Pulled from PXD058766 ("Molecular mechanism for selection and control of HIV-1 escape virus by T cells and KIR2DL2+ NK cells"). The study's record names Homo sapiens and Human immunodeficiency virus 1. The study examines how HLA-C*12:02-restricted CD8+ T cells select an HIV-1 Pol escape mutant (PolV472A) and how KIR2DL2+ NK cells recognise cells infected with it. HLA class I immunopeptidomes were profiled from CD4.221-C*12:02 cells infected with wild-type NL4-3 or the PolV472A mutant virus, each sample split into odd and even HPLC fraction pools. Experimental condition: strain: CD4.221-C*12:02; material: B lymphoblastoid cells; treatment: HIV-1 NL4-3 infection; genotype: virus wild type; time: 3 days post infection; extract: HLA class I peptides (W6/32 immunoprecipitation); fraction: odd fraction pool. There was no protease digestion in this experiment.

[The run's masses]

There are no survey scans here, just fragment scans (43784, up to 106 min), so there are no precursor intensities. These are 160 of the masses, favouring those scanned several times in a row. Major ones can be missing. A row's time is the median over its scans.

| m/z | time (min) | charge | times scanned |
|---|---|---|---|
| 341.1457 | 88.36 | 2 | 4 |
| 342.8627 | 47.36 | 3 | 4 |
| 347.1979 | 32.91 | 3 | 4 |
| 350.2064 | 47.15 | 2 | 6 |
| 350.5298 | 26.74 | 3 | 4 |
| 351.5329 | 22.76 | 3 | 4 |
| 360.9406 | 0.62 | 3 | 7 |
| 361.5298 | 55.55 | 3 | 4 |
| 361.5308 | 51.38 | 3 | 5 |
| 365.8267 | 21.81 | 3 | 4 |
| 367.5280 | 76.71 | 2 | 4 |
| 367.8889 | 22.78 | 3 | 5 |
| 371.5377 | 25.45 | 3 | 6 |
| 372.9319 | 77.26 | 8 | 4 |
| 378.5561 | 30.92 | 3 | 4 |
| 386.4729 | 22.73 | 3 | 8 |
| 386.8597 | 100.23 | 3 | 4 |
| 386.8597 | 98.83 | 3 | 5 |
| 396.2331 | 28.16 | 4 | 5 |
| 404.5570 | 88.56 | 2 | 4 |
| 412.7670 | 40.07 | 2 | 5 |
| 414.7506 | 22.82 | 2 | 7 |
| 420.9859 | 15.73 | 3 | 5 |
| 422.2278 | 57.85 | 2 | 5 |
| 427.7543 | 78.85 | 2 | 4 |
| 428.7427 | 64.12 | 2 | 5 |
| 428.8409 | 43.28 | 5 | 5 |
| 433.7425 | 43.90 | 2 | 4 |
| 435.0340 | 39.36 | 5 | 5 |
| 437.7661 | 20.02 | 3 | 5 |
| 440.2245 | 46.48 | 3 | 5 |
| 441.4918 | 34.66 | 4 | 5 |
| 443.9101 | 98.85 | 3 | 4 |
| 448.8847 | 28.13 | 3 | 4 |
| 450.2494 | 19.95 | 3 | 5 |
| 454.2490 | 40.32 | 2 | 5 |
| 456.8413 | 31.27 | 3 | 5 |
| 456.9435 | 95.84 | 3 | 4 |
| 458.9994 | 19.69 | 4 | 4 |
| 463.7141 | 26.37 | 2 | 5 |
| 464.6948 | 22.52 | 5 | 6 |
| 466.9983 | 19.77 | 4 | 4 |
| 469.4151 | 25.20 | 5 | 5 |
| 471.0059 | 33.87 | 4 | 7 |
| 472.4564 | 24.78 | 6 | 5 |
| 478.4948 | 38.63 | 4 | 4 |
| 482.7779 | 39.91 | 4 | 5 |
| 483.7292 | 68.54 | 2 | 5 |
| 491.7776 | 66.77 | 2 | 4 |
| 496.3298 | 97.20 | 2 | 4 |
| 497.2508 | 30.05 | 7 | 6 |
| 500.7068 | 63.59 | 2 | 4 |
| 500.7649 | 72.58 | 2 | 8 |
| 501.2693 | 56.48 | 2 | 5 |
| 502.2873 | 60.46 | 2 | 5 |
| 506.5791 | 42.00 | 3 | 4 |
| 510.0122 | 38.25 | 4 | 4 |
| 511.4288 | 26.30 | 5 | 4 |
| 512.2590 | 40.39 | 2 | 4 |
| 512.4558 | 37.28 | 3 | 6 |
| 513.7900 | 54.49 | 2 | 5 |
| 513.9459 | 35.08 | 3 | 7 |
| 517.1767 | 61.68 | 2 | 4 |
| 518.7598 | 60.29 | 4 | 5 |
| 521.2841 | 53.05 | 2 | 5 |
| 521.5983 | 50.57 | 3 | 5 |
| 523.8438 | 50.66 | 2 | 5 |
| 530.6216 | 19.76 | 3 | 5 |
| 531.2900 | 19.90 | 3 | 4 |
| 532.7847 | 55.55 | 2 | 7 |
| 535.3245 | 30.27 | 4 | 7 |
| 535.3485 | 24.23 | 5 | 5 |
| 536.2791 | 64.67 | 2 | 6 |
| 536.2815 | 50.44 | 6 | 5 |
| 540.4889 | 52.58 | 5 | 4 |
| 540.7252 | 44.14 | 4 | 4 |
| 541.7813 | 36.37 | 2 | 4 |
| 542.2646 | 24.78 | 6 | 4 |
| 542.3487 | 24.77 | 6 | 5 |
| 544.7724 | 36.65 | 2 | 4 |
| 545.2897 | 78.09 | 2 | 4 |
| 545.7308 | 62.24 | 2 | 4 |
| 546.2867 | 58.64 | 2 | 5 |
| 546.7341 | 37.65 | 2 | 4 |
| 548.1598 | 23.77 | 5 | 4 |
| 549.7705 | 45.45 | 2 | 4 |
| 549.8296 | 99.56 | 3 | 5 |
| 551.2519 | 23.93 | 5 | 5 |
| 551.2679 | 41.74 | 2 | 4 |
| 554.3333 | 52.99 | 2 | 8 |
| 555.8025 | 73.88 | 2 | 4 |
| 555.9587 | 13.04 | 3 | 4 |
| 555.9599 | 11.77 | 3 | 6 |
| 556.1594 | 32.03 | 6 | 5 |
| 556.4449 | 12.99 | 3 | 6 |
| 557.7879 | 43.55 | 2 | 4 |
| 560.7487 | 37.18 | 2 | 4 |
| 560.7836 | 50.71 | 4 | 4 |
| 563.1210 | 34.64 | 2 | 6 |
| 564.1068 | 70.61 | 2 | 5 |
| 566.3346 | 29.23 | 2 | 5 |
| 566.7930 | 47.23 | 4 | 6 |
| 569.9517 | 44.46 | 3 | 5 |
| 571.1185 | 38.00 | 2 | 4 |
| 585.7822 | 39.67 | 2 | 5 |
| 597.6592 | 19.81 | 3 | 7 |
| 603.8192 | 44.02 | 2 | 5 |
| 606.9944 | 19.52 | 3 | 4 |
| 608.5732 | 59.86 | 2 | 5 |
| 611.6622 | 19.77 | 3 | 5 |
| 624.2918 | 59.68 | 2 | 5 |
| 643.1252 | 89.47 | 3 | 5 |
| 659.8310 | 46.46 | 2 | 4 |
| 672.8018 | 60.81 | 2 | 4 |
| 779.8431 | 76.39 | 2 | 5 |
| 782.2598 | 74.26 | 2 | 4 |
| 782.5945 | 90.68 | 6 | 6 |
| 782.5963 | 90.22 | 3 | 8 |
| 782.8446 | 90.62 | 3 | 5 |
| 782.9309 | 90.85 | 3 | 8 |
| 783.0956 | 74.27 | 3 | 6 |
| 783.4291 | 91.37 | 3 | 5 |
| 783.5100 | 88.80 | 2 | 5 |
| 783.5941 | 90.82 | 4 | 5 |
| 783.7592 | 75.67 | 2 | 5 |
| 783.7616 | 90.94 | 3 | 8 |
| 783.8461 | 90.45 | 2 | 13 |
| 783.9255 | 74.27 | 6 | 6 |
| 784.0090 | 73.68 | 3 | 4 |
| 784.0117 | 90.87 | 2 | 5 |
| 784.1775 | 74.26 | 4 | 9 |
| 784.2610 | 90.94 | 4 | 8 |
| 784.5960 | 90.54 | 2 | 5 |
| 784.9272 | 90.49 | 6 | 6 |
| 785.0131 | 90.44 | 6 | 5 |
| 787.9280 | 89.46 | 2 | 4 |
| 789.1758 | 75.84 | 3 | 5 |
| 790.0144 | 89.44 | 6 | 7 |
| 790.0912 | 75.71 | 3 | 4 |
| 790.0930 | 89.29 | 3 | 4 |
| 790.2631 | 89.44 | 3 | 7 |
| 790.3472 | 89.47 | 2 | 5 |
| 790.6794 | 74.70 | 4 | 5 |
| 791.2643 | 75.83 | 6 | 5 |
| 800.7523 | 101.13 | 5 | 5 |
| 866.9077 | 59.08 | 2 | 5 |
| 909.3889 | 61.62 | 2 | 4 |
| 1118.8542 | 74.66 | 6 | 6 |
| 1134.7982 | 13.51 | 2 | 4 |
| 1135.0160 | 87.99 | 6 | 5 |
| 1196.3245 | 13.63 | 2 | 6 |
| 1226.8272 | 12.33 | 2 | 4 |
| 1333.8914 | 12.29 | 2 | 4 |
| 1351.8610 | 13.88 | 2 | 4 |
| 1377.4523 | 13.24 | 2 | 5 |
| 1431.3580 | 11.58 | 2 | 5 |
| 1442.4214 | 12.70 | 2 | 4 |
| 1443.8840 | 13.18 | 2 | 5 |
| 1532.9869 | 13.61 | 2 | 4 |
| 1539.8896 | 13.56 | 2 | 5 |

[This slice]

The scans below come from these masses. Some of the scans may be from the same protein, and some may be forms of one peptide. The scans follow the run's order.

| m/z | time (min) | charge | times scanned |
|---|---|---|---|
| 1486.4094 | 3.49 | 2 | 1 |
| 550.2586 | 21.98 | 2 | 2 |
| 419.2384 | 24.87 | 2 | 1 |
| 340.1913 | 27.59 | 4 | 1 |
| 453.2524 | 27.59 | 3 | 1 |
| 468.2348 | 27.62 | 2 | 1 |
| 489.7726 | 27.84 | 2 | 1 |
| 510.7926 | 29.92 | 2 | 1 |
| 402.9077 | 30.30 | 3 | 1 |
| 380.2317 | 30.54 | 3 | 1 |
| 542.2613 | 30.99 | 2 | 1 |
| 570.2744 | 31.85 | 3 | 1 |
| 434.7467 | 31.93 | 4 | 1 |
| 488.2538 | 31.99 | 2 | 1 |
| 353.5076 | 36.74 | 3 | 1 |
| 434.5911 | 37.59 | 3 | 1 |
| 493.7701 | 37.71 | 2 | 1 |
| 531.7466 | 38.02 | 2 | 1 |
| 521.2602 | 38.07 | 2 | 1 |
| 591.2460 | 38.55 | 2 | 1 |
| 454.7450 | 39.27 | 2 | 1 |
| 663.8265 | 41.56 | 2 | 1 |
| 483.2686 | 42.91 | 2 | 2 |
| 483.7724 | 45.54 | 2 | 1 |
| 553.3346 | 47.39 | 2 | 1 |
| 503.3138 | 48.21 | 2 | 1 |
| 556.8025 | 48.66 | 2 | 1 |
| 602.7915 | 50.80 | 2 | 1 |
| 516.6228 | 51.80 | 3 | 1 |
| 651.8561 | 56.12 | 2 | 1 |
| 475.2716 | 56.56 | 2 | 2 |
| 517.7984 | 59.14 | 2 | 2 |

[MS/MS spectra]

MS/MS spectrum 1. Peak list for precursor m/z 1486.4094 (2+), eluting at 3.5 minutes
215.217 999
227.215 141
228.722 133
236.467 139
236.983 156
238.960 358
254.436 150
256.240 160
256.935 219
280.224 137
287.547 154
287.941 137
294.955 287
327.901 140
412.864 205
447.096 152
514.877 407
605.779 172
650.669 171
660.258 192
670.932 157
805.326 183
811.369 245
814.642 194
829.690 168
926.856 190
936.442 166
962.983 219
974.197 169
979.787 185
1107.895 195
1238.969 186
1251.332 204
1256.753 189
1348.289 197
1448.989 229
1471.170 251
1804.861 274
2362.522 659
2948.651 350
Peptide call: unassigned

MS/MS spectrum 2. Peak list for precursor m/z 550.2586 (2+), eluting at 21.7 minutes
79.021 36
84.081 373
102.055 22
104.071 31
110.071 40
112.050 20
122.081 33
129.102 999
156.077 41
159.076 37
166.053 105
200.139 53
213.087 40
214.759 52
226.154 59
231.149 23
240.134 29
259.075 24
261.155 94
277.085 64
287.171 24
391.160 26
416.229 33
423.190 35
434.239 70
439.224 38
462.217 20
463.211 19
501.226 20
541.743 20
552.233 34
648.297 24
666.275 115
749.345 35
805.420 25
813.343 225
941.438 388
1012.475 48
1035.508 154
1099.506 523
Peptide call: SAKFNEKEM(+15.99)
Match confidence: 0.99
Source protein: 1-acyl-sn-glycerol-3-phosphate acyltransferase epsilon (AGPAT5, Q9NUQ2)
Annotated peaks: {"166.053": "y(1)", "423.190": "y(3)", "552.233": "y(4)", "666.275": "y(5)", "813.343": "y(6)", "941.438": "y(7)", "1012.475": "y(8)", "159.076": "b(2)", "287.171": "b(3)", "434.239": "b(4)", "805.420": "b(7)", "277.085": "y(2)-H2O", "749.345": "y(6)-CH4SO", "462.217": "y(7)-H2O++", "416.229": "b(4)-H2O", "541.743": "p-NH3++", "1099.506": "p", "391.160": "int(FNE)", "501.226": "int(NEKE)", "84.081": "imm(K-NH3)", "102.055": "imm(E)"}

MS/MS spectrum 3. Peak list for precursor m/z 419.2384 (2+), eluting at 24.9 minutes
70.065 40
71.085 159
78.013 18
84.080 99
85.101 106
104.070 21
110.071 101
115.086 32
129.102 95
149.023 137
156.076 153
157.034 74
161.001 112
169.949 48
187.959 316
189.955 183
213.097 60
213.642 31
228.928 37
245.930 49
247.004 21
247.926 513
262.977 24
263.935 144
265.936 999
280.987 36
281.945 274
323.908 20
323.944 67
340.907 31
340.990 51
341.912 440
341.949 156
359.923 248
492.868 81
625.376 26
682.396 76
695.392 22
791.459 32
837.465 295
Peptide call: AAARVGVGH
Match confidence: 0.90
Source protein: DNA-3-methyladenine glycosylase (MPG, P29372)
Annotated peaks: {"156.076": "y(1)", "213.097": "y(2)", "695.392": "y(7)", "625.376": "b(7)", "682.396": "b(8)", "115.086": "a(2)", "837.465": "p", "110.071": "imm(H)"}

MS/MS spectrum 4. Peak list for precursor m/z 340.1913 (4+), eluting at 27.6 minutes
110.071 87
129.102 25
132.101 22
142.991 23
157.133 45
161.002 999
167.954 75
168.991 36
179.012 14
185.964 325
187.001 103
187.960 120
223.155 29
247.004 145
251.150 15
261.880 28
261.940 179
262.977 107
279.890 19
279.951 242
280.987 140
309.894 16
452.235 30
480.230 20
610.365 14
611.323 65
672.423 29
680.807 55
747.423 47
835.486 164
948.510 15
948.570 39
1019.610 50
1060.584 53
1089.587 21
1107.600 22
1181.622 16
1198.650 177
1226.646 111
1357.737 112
Peptide call: HIKRPDDRAHL
Match confidence: 0.90
Source protein: BTB/POZ domain-containing adapter for CUL3-mediated RhoA degradation protein 3 (KCTD10, Q9H3F6)
Annotated peaks: {"132.101": "y(1)", "611.323": "y(5)", "1107.600": "y(9)", "251.150": "b(2)", "747.423": "b(6)", "1089.587": "b(9)", "1226.646": "b(10)", "223.155": "a(2)", "1198.650": "a(10)", "1357.737": "p", "110.071": "imm(H)"}

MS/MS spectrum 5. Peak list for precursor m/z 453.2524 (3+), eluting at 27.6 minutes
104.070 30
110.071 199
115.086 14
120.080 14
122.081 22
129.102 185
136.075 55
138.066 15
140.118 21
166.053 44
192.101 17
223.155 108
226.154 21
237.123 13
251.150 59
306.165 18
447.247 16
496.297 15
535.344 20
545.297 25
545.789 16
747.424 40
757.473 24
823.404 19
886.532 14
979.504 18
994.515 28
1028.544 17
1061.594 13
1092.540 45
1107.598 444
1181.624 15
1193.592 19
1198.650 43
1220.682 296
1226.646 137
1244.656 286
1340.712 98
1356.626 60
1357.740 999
Same neutral mass as scan 4, at another charge and at about the same time. The peaks in common include scan 4's b(2), b(6), b(10) and y(9).
Peptide call: HIKRPDDRAHL
Match confidence: 0.99
Source protein: BTB/POZ domain-containing adapter for CUL3-mediated RhoA degradation protein 3 (KCTD10, Q9H3F6)
Annotated peaks: {"496.297": "y(4)", "306.165": "y(5)++", "823.404": "y(7)", "979.504": "y(8)", "1107.598": "y(9)", "1220.682": "y(10)", "251.150": "b(2)", "535.344": "b(4)", "747.424": "b(6)", "545.297": "b(9)++", "1226.646": "b(10)", "545.789": "y(9)-NH3++", "223.155": "a(2)", "1198.650": "a(10)", "447.247": "p-H2O+++", "1357.740": "p", "110.071": "imm(H)"}

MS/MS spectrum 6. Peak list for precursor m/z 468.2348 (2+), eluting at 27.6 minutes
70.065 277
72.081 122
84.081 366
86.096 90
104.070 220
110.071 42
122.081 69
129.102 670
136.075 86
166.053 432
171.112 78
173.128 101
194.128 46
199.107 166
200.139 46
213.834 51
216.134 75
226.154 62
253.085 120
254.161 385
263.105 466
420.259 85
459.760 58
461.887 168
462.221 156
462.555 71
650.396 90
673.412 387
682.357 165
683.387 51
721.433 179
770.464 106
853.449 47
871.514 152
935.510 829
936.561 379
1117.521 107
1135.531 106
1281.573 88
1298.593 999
Peptide call: VARVEGASM(+15.99)
Match confidence: 0.80
Other candidates: VARQVESM(+15.99), probability 0.10
Source protein: Mitochondrial inner membrane protease subunit 2 (IMMP2L, Q96T52), if the peptide is right
Annotated peaks (first sequence): {"166.053": "y(1)", "253.085": "y(2)", "171.112": "b(2)", "683.387": "b(7)", "72.081": "imm(V)"}

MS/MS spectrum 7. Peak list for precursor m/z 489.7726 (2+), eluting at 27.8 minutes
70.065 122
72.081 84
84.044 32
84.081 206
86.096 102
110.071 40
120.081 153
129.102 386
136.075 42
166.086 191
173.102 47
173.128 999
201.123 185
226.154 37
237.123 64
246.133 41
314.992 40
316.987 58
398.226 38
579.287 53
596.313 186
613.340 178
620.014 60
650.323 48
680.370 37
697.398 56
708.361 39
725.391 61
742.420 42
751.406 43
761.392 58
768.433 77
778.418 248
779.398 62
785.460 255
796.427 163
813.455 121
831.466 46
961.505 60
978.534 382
Peptide call: SIKKGNNAF
Match confidence: 0.99
Source protein: Interferon regulatory factor 2 (IRF2, P14316)
Annotated peaks: {"166.086": "y(1)", "237.123": "y(2)", "650.323": "y(6)", "778.418": "y(7)", "201.123": "b(2)", "742.420": "b(7)", "813.455": "b(8)", "761.392": "y(7)-NH3", "725.391": "b(7)-NH3", "796.427": "b(8)-NH3", "398.226": "b(8)-H2O++", "173.128": "a(2)", "785.460": "a(8)", "978.534": "p", "84.081": "imm(K-NH3)", "86.096": "imm(L/I)", "120.081": "imm(F)"}

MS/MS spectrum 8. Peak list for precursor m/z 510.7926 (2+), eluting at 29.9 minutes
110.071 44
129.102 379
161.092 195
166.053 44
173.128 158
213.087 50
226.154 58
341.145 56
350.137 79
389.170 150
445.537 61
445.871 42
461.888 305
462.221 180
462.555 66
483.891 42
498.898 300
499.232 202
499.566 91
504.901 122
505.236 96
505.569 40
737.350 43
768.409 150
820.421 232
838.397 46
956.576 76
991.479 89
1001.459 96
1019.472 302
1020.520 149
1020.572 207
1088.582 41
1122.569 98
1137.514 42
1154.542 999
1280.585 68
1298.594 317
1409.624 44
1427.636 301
Peptide call: SIKKTLPSM(+15.99)
Match confidence: 0.90
Source protein: 1-acyl-sn-glycerol-3-phosphate acyltransferase epsilon (AGPAT5, Q9NUQ2)
Annotated peaks: {"166.053": "y(1)", "350.137": "y(3)", "173.128": "a(2)", "1020.572": "p"}

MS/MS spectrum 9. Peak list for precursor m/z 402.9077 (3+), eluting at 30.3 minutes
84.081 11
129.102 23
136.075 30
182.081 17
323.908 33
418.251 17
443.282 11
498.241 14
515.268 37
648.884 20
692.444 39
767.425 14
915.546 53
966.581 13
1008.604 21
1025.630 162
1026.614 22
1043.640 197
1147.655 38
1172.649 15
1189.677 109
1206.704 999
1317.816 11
Peptide call: RSRDIRIKY
Match confidence: 0.90
Source protein: Pro-neuregulin-2, membrane-bound isoform (NRG2, O14511)
Annotated peaks: {"182.081": "y(1)", "692.444": "y(5)", "515.268": "b(4)", "1025.630": "b(8)", "498.241": "b(4)-NH3", "767.425": "b(6)-NH3", "1008.604": "b(8)-NH3", "1206.704": "p", "84.081": "imm(K-NH3)", "136.075": "imm(Y)"}

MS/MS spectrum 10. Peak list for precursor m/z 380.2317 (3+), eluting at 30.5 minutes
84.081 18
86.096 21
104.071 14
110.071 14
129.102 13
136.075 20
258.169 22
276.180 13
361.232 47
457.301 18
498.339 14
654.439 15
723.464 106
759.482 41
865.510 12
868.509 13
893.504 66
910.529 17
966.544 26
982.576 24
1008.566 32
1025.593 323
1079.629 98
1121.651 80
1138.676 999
Peptide call: RAQERLRPL
Match confidence: 0.90
Source protein: CD320 antigen (CD320, Q9NPF0)
Annotated peaks: {"498.339": "y(4)", "654.439": "y(5)", "982.576": "y(8)", "910.529": "b(7)", "893.504": "b(7)-NH3", "1138.676": "p", "86.096": "imm(L/I)"}

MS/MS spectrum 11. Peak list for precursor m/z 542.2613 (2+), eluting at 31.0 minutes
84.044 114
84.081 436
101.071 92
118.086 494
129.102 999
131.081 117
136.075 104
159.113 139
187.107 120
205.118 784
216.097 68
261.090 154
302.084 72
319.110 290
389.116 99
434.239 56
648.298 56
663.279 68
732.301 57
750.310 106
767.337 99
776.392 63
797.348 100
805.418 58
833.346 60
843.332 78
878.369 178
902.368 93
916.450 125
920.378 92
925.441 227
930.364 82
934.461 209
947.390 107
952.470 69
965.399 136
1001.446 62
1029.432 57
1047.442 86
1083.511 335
Relative to scan 2, the neutral mass is about 15.99 Da lighter. Recurring here: that scan's b(4) and b(7). Shifted by that mass: scan 2's y(6) to 797.348, y(7) to 925.441.
Peptide call: SAKFNEKEM
Match confidence: 0.99
Source protein: 1-acyl-sn-glycerol-3-phosphate acyltransferase epsilon (AGPAT5, Q9NUQ2)
Annotated peaks: {"797.348": "y(6)", "925.441": "y(7)", "434.239": "b(4)", "805.418": "b(7)", "934.461": "b(8)", "261.090": "y(2)-H2O", "916.450": "b(8)-H2O", "131.081": "a(2)", "1083.511": "p", "84.044": "imm(E-H2O)", "84.081": "imm(K-NH3)"}

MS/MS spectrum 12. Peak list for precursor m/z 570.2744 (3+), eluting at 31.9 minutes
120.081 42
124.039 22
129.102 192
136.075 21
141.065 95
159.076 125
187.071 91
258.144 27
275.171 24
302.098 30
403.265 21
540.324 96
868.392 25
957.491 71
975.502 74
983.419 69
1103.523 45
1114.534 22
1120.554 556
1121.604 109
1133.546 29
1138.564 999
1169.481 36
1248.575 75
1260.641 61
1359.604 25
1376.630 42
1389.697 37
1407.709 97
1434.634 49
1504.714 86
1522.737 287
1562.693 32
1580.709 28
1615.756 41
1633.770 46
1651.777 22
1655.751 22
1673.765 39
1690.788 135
Peptide call: GEDFSRTFNDHKQK
Match confidence: 0.99
Source protein: Golgi integral membrane protein 4 (GOLIM4, O00461)
Annotated peaks: {"275.171": "y(2)", "403.265": "y(3)", "540.324": "y(4)", "1260.641": "y(10)", "1407.709": "y(11)", "1522.737": "y(12)", "1651.777": "y(13)", "187.071": "b(2)", "302.098": "b(3)", "1169.481": "b(10)", "1434.634": "b(12)", "1562.693": "b(13)", "129.102": "y(1)-H2O", "258.144": "y(2)-NH3", "1389.697": "y(11)-H2O", "1504.714": "y(12)-H2O", "1633.770": "y(13)-H2O", "159.076": "a(2)", "120.081": "imm(F)"}

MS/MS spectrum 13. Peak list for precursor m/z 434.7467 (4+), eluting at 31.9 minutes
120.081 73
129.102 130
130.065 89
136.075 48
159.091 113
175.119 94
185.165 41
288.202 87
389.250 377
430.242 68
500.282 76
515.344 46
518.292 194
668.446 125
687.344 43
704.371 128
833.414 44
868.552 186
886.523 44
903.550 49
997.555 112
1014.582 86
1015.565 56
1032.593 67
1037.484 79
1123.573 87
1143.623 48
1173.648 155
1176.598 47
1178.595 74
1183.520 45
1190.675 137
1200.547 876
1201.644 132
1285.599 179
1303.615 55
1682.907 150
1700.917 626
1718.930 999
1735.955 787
Peptide call: KRKFTNKEWETIR
Match confidence: 0.99
Source protein: L-aminoadipate-semialdehyde dehydrogenase-phosphopantetheinyl transferase (AASDHPPT, Q9NRN7)
Annotated peaks: {"175.119": "y(1)", "288.202": "y(2)", "389.250": "y(3)", "518.292": "y(4)", "704.371": "y(5)", "833.414": "y(6)", "1176.598": "y(9)", "903.550": "b(7)", "1032.593": "b(8)", "500.282": "y(4)-H2O", "687.344": "y(5)-NH3", "886.523": "b(7)-NH3", "1014.582": "b(8)-H2O", "1015.565": "b(8)-NH3", "1201.644": "b(9)-NH3", "430.242": "p-H2O++++", "1735.955": "p", "120.081": "imm(F)", "159.091": "imm(W)"}

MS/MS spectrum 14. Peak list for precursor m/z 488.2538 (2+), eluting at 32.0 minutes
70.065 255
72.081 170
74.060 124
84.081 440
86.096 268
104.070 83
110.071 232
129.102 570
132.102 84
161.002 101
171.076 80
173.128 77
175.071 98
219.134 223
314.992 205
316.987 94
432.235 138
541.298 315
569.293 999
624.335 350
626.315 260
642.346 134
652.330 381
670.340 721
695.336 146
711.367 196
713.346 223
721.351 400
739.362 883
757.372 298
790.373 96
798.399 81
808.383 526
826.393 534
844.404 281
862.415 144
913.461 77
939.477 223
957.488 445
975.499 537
Peptide call: RAFGHTSSL
Match confidence: 0.99
Source protein: Zinc finger protein 514 (ZNF514, Q96K75)
Annotated peaks: {"132.102": "y(1)", "219.134": "y(2)", "432.235": "b(4)", "569.293": "b(5)", "670.340": "b(6)", "757.372": "b(7)", "844.404": "b(8)", "652.330": "b(6)-H2O", "739.362": "b(7)-H2O", "826.393": "b(8)-H2O", "541.298": "a(5)", "642.346": "a(6)", "975.499": "p", "175.071": "int(SS)", "74.060": "imm(T)", "86.096": "imm(L/I)", "110.071": "imm(H)"}

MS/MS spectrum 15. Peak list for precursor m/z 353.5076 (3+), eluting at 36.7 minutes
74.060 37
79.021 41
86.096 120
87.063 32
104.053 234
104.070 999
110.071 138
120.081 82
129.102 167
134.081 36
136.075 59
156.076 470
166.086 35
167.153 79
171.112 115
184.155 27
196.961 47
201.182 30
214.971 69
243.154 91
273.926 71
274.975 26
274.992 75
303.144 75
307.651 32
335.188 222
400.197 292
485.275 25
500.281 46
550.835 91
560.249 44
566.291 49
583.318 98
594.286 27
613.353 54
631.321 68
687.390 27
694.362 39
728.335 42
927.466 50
Peptide call: MAKDNVPFH
Match confidence: 0.99
Source protein: Methionine--tRNA ligase, cytoplasmic (MARS1, P56192)
Annotated peaks: {"156.076": "y(1)", "303.144": "y(2)", "400.197": "y(3)", "728.335": "y(6)", "927.466": "y(8)", "560.249": "b(5)", "104.053": "imm(M)", "110.071": "imm(H)", "120.081": "imm(F)"}

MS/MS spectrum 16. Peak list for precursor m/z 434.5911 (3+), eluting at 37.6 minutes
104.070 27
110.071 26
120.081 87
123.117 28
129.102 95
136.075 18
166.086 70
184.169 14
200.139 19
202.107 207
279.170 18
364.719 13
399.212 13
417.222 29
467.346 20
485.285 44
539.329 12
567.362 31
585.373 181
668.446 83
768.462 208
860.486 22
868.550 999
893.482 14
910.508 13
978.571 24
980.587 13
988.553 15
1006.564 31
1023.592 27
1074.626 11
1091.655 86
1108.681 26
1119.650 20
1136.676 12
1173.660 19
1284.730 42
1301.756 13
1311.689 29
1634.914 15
Peptide call: KAKNPQDKILF
Match confidence: 0.90
Source protein: YY1-associated protein 1 (YY1AP1, Q9H869)
Annotated peaks: {"166.086": "y(1)", "279.170": "y(2)", "860.486": "y(7)", "1173.660": "y(10)", "200.139": "b(2)", "539.329": "b(5)", "910.508": "b(8)", "1023.592": "b(9)", "1136.676": "b(10)", "893.482": "b(8)-NH3", "1006.564": "b(9)-NH3", "1119.650": "b(10)-NH3", "1108.681": "a(10)", "1301.756": "p", "120.081": "imm(F)"}

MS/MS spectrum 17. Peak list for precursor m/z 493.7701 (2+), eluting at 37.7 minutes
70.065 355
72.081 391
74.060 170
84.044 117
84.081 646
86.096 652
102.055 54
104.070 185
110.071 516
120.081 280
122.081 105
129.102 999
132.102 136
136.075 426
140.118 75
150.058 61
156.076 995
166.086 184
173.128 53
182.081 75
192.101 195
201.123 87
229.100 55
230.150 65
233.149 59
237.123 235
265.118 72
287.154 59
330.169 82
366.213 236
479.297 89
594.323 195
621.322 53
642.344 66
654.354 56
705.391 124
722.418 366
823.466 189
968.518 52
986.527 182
Peptide call: YTKDLPIH
Match confidence: 0.99
Source protein: Regulator of nonsense transcripts 1 (UPF1, Q92900)
Annotated peaks: {"156.076": "y(1)", "366.213": "y(3)", "479.297": "y(4)", "594.323": "y(5)", "722.418": "y(6)", "823.466": "y(7)", "265.118": "b(2)", "621.322": "b(5)", "705.391": "y(6)-NH3", "237.123": "a(2)", "986.527": "p", "230.150": "int(TK)", "70.065": "imm(P)", "74.060": "imm(T)", "84.081": "imm(K-NH3)", "86.096": "imm(L/I)", "110.071": "imm(H)", "136.075": "imm(Y)"}

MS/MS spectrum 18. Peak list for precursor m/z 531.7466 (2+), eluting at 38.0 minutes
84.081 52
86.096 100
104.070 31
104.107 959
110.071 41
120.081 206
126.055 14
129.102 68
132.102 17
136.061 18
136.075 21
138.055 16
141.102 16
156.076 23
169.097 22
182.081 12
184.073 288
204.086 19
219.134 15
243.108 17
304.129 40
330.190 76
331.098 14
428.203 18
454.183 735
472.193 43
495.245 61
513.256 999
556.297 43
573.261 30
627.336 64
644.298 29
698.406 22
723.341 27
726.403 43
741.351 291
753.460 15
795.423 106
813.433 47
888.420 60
Peptide call: SSFPASSGVSH
Match confidence: 0.99
Source protein: Germinal-center associated nuclear protein (MCM3AP, O60318)
Annotated peaks: {"156.076": "y(1)", "243.108": "y(2)", "573.261": "y(6)", "644.298": "y(7)", "741.351": "y(8)", "888.420": "y(9)", "723.341": "y(8)-H2O", "304.129": "b(3)-H2O", "110.071": "imm(H)", "120.081": "imm(F)"}

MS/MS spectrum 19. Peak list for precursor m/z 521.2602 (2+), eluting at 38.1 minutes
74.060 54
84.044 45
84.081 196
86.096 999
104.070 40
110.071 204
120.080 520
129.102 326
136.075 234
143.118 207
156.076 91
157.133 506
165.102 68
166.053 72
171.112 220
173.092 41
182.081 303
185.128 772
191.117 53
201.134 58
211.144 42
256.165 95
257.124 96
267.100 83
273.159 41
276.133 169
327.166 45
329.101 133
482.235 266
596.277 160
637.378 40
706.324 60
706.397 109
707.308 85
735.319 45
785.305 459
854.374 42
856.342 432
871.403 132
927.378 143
Peptide call: VAFQNPQTH
Match confidence: 0.99
Source protein: Cytochrome b-c1 complex subunit 2, mitochondrial (UQCRC2, P22695)
Annotated peaks: {"156.076": "y(1)", "257.124": "y(2)", "482.235": "y(4)", "596.277": "y(5)", "871.403": "y(7)", "171.112": "b(2)", "706.324": "y(6)-H2O", "707.308": "y(6)-NH3", "854.374": "y(7)-NH3", "143.118": "a(2)", "327.166": "int(PQT)", "74.060": "imm(T)", "84.044": "imm(Q-NH3)", "110.071": "imm(H)", "120.080": "imm(F)"}

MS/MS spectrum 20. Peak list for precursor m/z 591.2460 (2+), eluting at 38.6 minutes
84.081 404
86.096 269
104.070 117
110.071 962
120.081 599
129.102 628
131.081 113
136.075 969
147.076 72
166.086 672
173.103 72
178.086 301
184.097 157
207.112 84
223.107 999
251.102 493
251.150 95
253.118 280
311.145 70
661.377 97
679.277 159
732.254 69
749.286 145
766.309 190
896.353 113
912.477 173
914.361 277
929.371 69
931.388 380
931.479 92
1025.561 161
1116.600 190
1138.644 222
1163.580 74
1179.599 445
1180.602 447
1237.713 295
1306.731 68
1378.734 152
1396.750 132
Peptide call: YSPDHTNNSF
Match confidence: 0.70
Source protein: Transcription factor 4 (TCF4, P15884), if the peptide is right
Annotated peaks: {"166.086": "y(1)", "253.118": "y(2)", "931.388": "y(8)", "251.102": "b(2)", "929.371": "b(8)", "914.361": "y(8)-NH3", "223.107": "a(2)", "679.277": "int(PDHTNN)", "110.071": "imm(H)", "120.081": "imm(F)", "136.075": "imm(Y)"}

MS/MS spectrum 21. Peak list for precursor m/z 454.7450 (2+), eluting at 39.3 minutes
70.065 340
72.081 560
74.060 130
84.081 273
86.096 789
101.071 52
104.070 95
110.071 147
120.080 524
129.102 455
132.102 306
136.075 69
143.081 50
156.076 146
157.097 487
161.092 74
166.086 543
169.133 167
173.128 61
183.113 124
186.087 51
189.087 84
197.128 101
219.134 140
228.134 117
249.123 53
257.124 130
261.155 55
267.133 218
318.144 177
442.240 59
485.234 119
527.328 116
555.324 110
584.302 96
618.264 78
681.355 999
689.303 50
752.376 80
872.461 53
Peptide call: VGAPVEVTH
Match confidence: 0.99
Source protein: Regulator of nonsense transcripts 1 (UPF1, Q92900)
Annotated peaks: {"156.076": "y(1)", "257.124": "y(2)", "485.234": "y(4)", "584.302": "y(5)", "681.355": "y(6)", "157.097": "b(2)", "228.134": "b(3)", "129.102": "a(2)", "169.133": "int(PV-CO)", "197.128": "int(PV)", "70.065": "imm(P)", "72.081": "imm(V)", "74.060": "imm(T)", "110.071": "imm(H)"}

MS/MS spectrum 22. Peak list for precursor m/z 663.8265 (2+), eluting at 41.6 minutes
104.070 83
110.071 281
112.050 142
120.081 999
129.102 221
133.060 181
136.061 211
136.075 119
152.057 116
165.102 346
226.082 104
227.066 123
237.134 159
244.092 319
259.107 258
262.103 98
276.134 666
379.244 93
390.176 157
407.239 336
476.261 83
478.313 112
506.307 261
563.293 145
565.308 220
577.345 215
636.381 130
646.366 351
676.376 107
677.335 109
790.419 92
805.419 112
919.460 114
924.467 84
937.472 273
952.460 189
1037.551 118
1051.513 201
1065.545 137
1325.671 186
Peptide call: FQNPQTHVIEN
Match confidence: 0.99
Source protein: Cytochrome b-c1 complex subunit 2, mitochondrial (UQCRC2, P22695)
Annotated peaks: {"133.060": "y(1)", "262.103": "y(2)", "937.472": "y(8)", "1051.513": "y(9)", "276.134": "b(2)", "390.176": "b(3)", "952.460": "b(8)", "1065.545": "b(9)", "244.092": "y(2)-H2O", "919.460": "y(8)-H2O", "259.107": "b(2)-NH3", "924.467": "a(8)", "1037.551": "a(9)", "237.134": "int(HV)", "563.293": "int(PQTHV)", "676.376": "int(PQTHVI)", "110.071": "imm(H)", "120.081": "imm(F)"}

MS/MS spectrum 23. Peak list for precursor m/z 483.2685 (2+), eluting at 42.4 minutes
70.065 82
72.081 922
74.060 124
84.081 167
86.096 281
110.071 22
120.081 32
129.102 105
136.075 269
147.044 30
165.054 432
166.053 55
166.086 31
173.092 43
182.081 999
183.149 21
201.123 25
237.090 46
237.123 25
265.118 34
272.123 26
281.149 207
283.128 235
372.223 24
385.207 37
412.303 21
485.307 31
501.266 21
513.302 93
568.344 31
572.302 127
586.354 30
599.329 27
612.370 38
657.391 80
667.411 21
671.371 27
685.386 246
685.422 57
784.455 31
Peptide call: TAKAEAIVY
Match confidence: 0.99
Source protein: Small ribosomal subunit protein uS9m (MRPS9, P82933)
Annotated peaks: {"182.081": "y(1)", "281.149": "y(2)", "173.092": "b(2)", "372.223": "b(4)", "501.266": "b(5)", "572.302": "b(6)", "685.386": "b(7)", "784.455": "b(8)", "74.060": "a(1)", "657.391": "a(7)", "272.123": "int(AEA)", "385.207": "int(AEAI)", "72.081": "imm(V)", "84.081": "imm(K-NH3)", "86.096": "imm(L/I)", "136.075": "imm(Y)"}

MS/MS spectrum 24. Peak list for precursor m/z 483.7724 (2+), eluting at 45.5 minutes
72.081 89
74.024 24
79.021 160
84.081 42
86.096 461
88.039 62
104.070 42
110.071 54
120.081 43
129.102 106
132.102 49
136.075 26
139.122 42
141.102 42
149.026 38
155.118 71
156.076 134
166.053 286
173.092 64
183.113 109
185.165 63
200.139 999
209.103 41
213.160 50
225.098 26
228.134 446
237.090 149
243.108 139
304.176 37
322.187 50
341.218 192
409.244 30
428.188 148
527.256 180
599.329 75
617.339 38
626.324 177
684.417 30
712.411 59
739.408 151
Peptide call: NIIVVGQSH
Match confidence: 0.95
Other candidates: LNIVGNISH, probability 0.05
Source protein: Interferon regulatory factor 2 (IRF2, P14316)
Annotated peaks (first sequence): {"156.076": "y(1)", "243.108": "y(2)", "428.188": "y(4)", "527.256": "y(5)", "626.324": "y(6)", "739.408": "y(7)", "228.134": "b(2)", "341.218": "b(3)", "225.098": "y(2)-H2O", "200.139": "a(2)", "185.165": "int(IV-CO)", "213.160": "int(IV)", "72.081": "imm(V)", "86.096": "imm(L/I)", "110.071": "imm(H)"}

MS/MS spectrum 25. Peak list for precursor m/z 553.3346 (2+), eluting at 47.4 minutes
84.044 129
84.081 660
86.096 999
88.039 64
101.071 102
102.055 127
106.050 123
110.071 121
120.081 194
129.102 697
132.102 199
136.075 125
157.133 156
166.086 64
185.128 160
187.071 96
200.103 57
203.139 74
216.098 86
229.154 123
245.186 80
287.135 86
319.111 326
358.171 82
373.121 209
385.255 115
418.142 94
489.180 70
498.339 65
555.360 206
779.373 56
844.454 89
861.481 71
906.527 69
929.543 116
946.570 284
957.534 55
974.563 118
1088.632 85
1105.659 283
Peptide call: KAYEKLQIL
Match confidence: 0.90
Source protein: Dual specificity protein phosphatase 12 (DUSP12, Q9UNI6)
Annotated peaks: {"132.102": "y(1)", "245.186": "y(2)", "906.527": "y(7)", "861.481": "b(7)", "974.563": "b(8)", "844.454": "b(7)-NH3", "957.534": "b(8)-NH3", "946.570": "a(8)", "1105.659": "p", "84.044": "imm(E-H2O)", "84.081": "imm(K-NH3)", "86.096": "imm(L/I)", "101.071": "imm(Q)", "102.055": "imm(E)", "136.075": "imm(Y)"}

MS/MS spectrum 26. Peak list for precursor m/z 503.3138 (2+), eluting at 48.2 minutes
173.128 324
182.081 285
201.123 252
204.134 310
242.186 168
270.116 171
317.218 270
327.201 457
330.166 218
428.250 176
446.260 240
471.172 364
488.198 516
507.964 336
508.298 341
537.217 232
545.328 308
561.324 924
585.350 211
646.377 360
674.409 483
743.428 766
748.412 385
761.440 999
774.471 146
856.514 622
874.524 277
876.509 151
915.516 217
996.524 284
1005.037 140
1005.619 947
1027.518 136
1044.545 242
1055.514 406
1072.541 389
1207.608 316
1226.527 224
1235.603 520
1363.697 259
Peptide call: RVPAHISLL
Match confidence: 0.95
Source protein: ATP-binding cassette sub-family F member 3 (ABCF3, Q9NUQ8)
Annotated peaks: {"327.201": "y(6)++", "561.324": "b(5)", "674.409": "b(6)", "761.440": "b(7)", "874.524": "b(8)", "743.428": "b(7)-H2O", "856.514": "b(8)-H2O", "1005.619": "p"}

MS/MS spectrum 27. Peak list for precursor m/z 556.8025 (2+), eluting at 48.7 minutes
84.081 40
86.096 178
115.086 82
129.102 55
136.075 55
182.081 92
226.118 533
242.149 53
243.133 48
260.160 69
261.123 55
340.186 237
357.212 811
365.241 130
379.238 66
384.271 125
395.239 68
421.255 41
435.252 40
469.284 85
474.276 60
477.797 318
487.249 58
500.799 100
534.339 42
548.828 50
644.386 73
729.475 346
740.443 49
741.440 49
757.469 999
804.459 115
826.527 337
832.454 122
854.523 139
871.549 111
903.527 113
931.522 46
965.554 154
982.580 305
Peptide call: KAKEDFLVY
Match confidence: 0.60
Other candidates: IVPDSPFPGAL, probability 0.10
Source protein: Golgi integral membrane protein 4 (GOLIM4, O00461), if the peptide is right
Annotated peaks (first sequence): {"182.081": "y(1)", "832.454": "b(7)", "931.522": "b(8)", "804.459": "a(7)", "903.527": "a(8)", "84.081": "imm(K-NH3)", "86.096": "imm(L/I)", "136.075": "imm(Y)"}
Looks chimeric with: RVKPYLPQI, charge 2, m/z 557.34; its peaks: y(2) 260.160, y(3) 357.212, b(3) 384.271, b(5) 644.386, b(6) 757.469, b(7) 854.523, b(8) 982.580

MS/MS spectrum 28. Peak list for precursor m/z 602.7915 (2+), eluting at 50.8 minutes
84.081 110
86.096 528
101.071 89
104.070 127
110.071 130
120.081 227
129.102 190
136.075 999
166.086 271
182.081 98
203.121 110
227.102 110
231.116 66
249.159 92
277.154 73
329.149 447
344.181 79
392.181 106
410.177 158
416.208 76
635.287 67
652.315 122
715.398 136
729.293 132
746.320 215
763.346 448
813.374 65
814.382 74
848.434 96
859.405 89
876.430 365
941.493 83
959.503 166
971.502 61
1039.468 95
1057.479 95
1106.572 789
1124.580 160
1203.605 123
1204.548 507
Peptide call: SAHNPQQIYF
Match confidence: 0.99
Source protein: Cytosolic carboxypeptidase 1 (AGTPBP1, Q9UPW5)
Annotated peaks: {"166.086": "y(1)", "329.149": "y(2)", "410.177": "b(4)", "635.287": "b(6)", "763.346": "b(7)", "876.430": "b(8)", "746.320": "b(7)-NH3", "859.405": "b(8)-NH3", "848.434": "a(8)", "249.159": "int(IY-CO)", "277.154": "int(IY)", "86.096": "imm(L/I)", "101.071": "imm(Q)", "110.071": "imm(H)", "120.081": "imm(F)", "136.075": "imm(Y)"}

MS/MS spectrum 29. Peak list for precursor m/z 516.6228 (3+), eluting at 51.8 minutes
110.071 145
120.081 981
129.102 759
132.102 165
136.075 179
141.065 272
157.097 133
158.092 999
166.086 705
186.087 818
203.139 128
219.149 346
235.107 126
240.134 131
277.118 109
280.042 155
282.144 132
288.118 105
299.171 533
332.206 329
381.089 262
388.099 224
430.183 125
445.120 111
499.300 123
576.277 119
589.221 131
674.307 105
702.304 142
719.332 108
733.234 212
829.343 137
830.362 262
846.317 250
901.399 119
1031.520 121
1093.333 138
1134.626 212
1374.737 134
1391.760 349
Peptide call: no confident match

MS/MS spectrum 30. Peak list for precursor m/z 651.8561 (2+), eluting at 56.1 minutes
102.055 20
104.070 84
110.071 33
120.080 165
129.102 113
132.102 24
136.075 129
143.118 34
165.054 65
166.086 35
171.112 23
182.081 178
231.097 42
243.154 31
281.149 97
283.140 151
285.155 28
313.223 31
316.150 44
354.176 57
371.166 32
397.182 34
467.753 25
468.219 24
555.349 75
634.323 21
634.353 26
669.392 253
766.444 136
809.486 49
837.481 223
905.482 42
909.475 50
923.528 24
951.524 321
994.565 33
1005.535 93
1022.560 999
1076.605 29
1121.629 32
Peptide call: KAIELNPANAVY
Match confidence: 0.99
Source protein: Small glutamine-rich tetratricopeptide repeat-containing protein alpha (SGTA, O43765)
Annotated peaks: {"182.081": "y(1)", "281.149": "y(2)", "634.323": "y(6)", "313.223": "b(3)", "555.349": "b(5)", "669.392": "b(6)", "766.444": "b(7)", "837.481": "b(8)", "951.524": "b(9)", "1022.560": "b(10)", "1121.629": "b(11)", "467.753": "b(9)-NH3++", "1005.535": "b(10)-NH3", "809.486": "a(8)", "923.528": "a(9)", "994.565": "a(10)", "143.118": "int(AV-CO)", "171.112": "int(AV)", "283.140": "int(NPA)", "285.155": "int(NAV)", "354.176": "int(PANA)", "397.182": "int(NPAN)", "102.055": "imm(E)", "136.075": "imm(Y)"}

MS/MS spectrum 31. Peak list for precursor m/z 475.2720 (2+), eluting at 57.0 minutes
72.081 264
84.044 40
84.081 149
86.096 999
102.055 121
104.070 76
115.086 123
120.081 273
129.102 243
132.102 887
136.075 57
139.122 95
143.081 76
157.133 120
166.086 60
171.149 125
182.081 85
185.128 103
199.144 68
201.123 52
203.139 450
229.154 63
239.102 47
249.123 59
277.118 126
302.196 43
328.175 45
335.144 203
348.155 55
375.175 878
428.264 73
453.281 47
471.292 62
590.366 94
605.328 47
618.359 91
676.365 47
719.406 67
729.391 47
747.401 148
Peptide call: AAKTVFEAL
Match confidence: 0.99
Source protein: AP-2 complex subunit alpha-1 (AP2A1, O95782) (or a close relative)
Annotated peaks: {"132.102": "y(1)", "203.139": "y(2)", "143.081": "b(2)", "471.292": "b(5)", "618.359": "b(6)", "747.401": "b(7)", "185.128": "y(2)-H2O", "453.281": "b(5)-H2O", "729.391": "b(7)-H2O", "115.086": "a(2)", "590.366": "a(6)", "719.406": "a(7)", "201.123": "int(TV)", "249.123": "int(FE-CO)", "277.118": "int(FE)", "348.155": "int(FEA)", "72.081": "imm(V)", "84.044": "imm(E-H2O)", "84.081": "imm(K-NH3)", "86.096": "imm(L/I)", "102.055": "imm(E)", "120.081": "imm(F)"}

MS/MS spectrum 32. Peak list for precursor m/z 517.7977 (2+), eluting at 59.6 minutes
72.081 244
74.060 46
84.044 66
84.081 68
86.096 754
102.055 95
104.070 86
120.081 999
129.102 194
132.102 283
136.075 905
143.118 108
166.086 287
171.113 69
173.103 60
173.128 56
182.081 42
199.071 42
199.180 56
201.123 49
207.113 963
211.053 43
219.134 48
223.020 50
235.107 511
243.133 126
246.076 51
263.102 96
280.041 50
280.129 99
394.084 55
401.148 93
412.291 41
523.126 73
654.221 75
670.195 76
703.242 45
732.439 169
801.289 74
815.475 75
Peptide call: VAKLTLENF
Match confidence: 0.90
Other candidates: VATKLLENF, probability 0.05
Source protein: Serine/threonine-protein kinase 38-like (STK38L, Q9Y2H1)
Annotated peaks (first sequence): {"166.086": "y(1)", "280.129": "y(2)", "171.113": "b(2)", "412.291": "b(4)", "263.102": "y(2)-NH3", "143.118": "a(2)", "72.081": "imm(V)", "74.060": "imm(T)", "84.044": "imm(E-H2O)", "84.081": "imm(K-NH3)", "86.096": "imm(L/I)", "102.055": "imm(E)", "120.081": "imm(F)"}

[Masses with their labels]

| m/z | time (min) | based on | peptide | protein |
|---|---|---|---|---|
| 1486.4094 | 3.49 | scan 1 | not assigned | - |
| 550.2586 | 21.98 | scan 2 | SAKFNEKEM(+15.99) | AGPAT5 |
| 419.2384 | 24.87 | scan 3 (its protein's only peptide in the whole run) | AAARVGVGH | MPG (rests on one peptide) |
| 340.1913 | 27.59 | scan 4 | HIKRPDDRAHL | KCTD10 |
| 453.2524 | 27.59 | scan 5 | HIKRPDDRAHL | KCTD10 |
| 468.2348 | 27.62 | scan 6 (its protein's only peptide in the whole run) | VARVEGASM(+15.99) (uncertain) | IMMP2L, if the peptide is right (rests on one peptide) |
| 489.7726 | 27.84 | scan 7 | SIKKGNNAF | IRF2 |
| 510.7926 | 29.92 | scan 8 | SIKKTLPSM(+15.99) | AGPAT5 |
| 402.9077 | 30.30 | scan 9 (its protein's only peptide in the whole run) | RSRDIRIKY | NRG2 (rests on one peptide) |
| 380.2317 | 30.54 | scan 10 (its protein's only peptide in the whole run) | RAQERLRPL | CD320 (rests on one peptide) |
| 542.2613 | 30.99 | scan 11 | SAKFNEKEM | AGPAT5 |
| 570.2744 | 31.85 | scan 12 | GEDFSRTFNDHKQK | GOLIM4 |
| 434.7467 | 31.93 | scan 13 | KRKFTNKEWETIR | AASDHPPT |
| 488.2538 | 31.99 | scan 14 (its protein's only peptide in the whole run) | RAFGHTSSL | ZNF514 (rests on one peptide) |
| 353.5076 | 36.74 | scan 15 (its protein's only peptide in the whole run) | MAKDNVPFH | MARS1 (rests on one peptide) |
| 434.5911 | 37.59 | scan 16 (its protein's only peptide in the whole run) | KAKNPQDKILF | YY1AP1 (rests on one peptide) |
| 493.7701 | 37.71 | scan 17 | YTKDLPIH | UPF1 |
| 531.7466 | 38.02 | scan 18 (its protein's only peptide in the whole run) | SSFPASSGVSH | MCM3AP (rests on one peptide) |
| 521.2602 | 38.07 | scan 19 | VAFQNPQTH | UQCRC2 |
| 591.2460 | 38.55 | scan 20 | YSPDHTNNSF (uncertain) | TCF4, if the peptide is right |
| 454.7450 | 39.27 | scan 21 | VGAPVEVTH | UPF1 |
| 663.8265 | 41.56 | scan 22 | FQNPQTHVIEN | UQCRC2 |
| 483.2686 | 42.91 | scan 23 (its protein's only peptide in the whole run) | TAKAEAIVY | MRPS9 (rests on one peptide) |
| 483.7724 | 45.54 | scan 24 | NIIVVGQSH | IRF2 |
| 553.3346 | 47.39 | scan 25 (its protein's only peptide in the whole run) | KAYEKLQIL | DUSP12 (rests on one peptide) |
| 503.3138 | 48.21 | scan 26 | RVPAHISLL | ABCF3 |
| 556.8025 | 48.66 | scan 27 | KAKEDFLVY (uncertain) | GOLIM4, if the peptide is right |
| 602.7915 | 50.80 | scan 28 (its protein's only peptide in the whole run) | SAHNPQQIYF | AGTPBP1 (rests on one peptide) |
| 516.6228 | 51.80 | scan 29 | not assigned | - |
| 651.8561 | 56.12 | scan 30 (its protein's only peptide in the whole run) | KAIELNPANAVY | SGTA (rests on one peptide) |
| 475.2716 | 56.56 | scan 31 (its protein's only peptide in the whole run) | AAKTVFEAL | AP2A1 (or a close relative) (rests on one peptide) |
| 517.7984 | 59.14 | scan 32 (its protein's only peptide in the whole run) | VAKLTLENF | STK38L (rests on one peptide) |

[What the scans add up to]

- Scans 2, 8 and 11: 2 peptides of 1-acyl-sn-glycerol-3-phosphate acyltransferase epsilon (AGPAT5, Q9NUQ2). These scans cover residues 144-152 and 317-325 of its 364 residues.
- Scans 7 and 24: 2 peptides of Interferon regulatory factor 2 (IRF2, P14316). These scans cover residues 98-106 and 174-182 of its 349 residues.
- Scans 17 and 21: 2 peptides of Regulator of nonsense transcripts 1 (UPF1, Q92900). These scans cover residues 114-121 and 410-418 of its 1129 residues.
- Scans 19 and 22: 2 peptides of Cytochrome b-c1 complex subunit 2, mitochondrial (UQCRC2, P22695). These scans cover residues 164-176 of its 453 residues.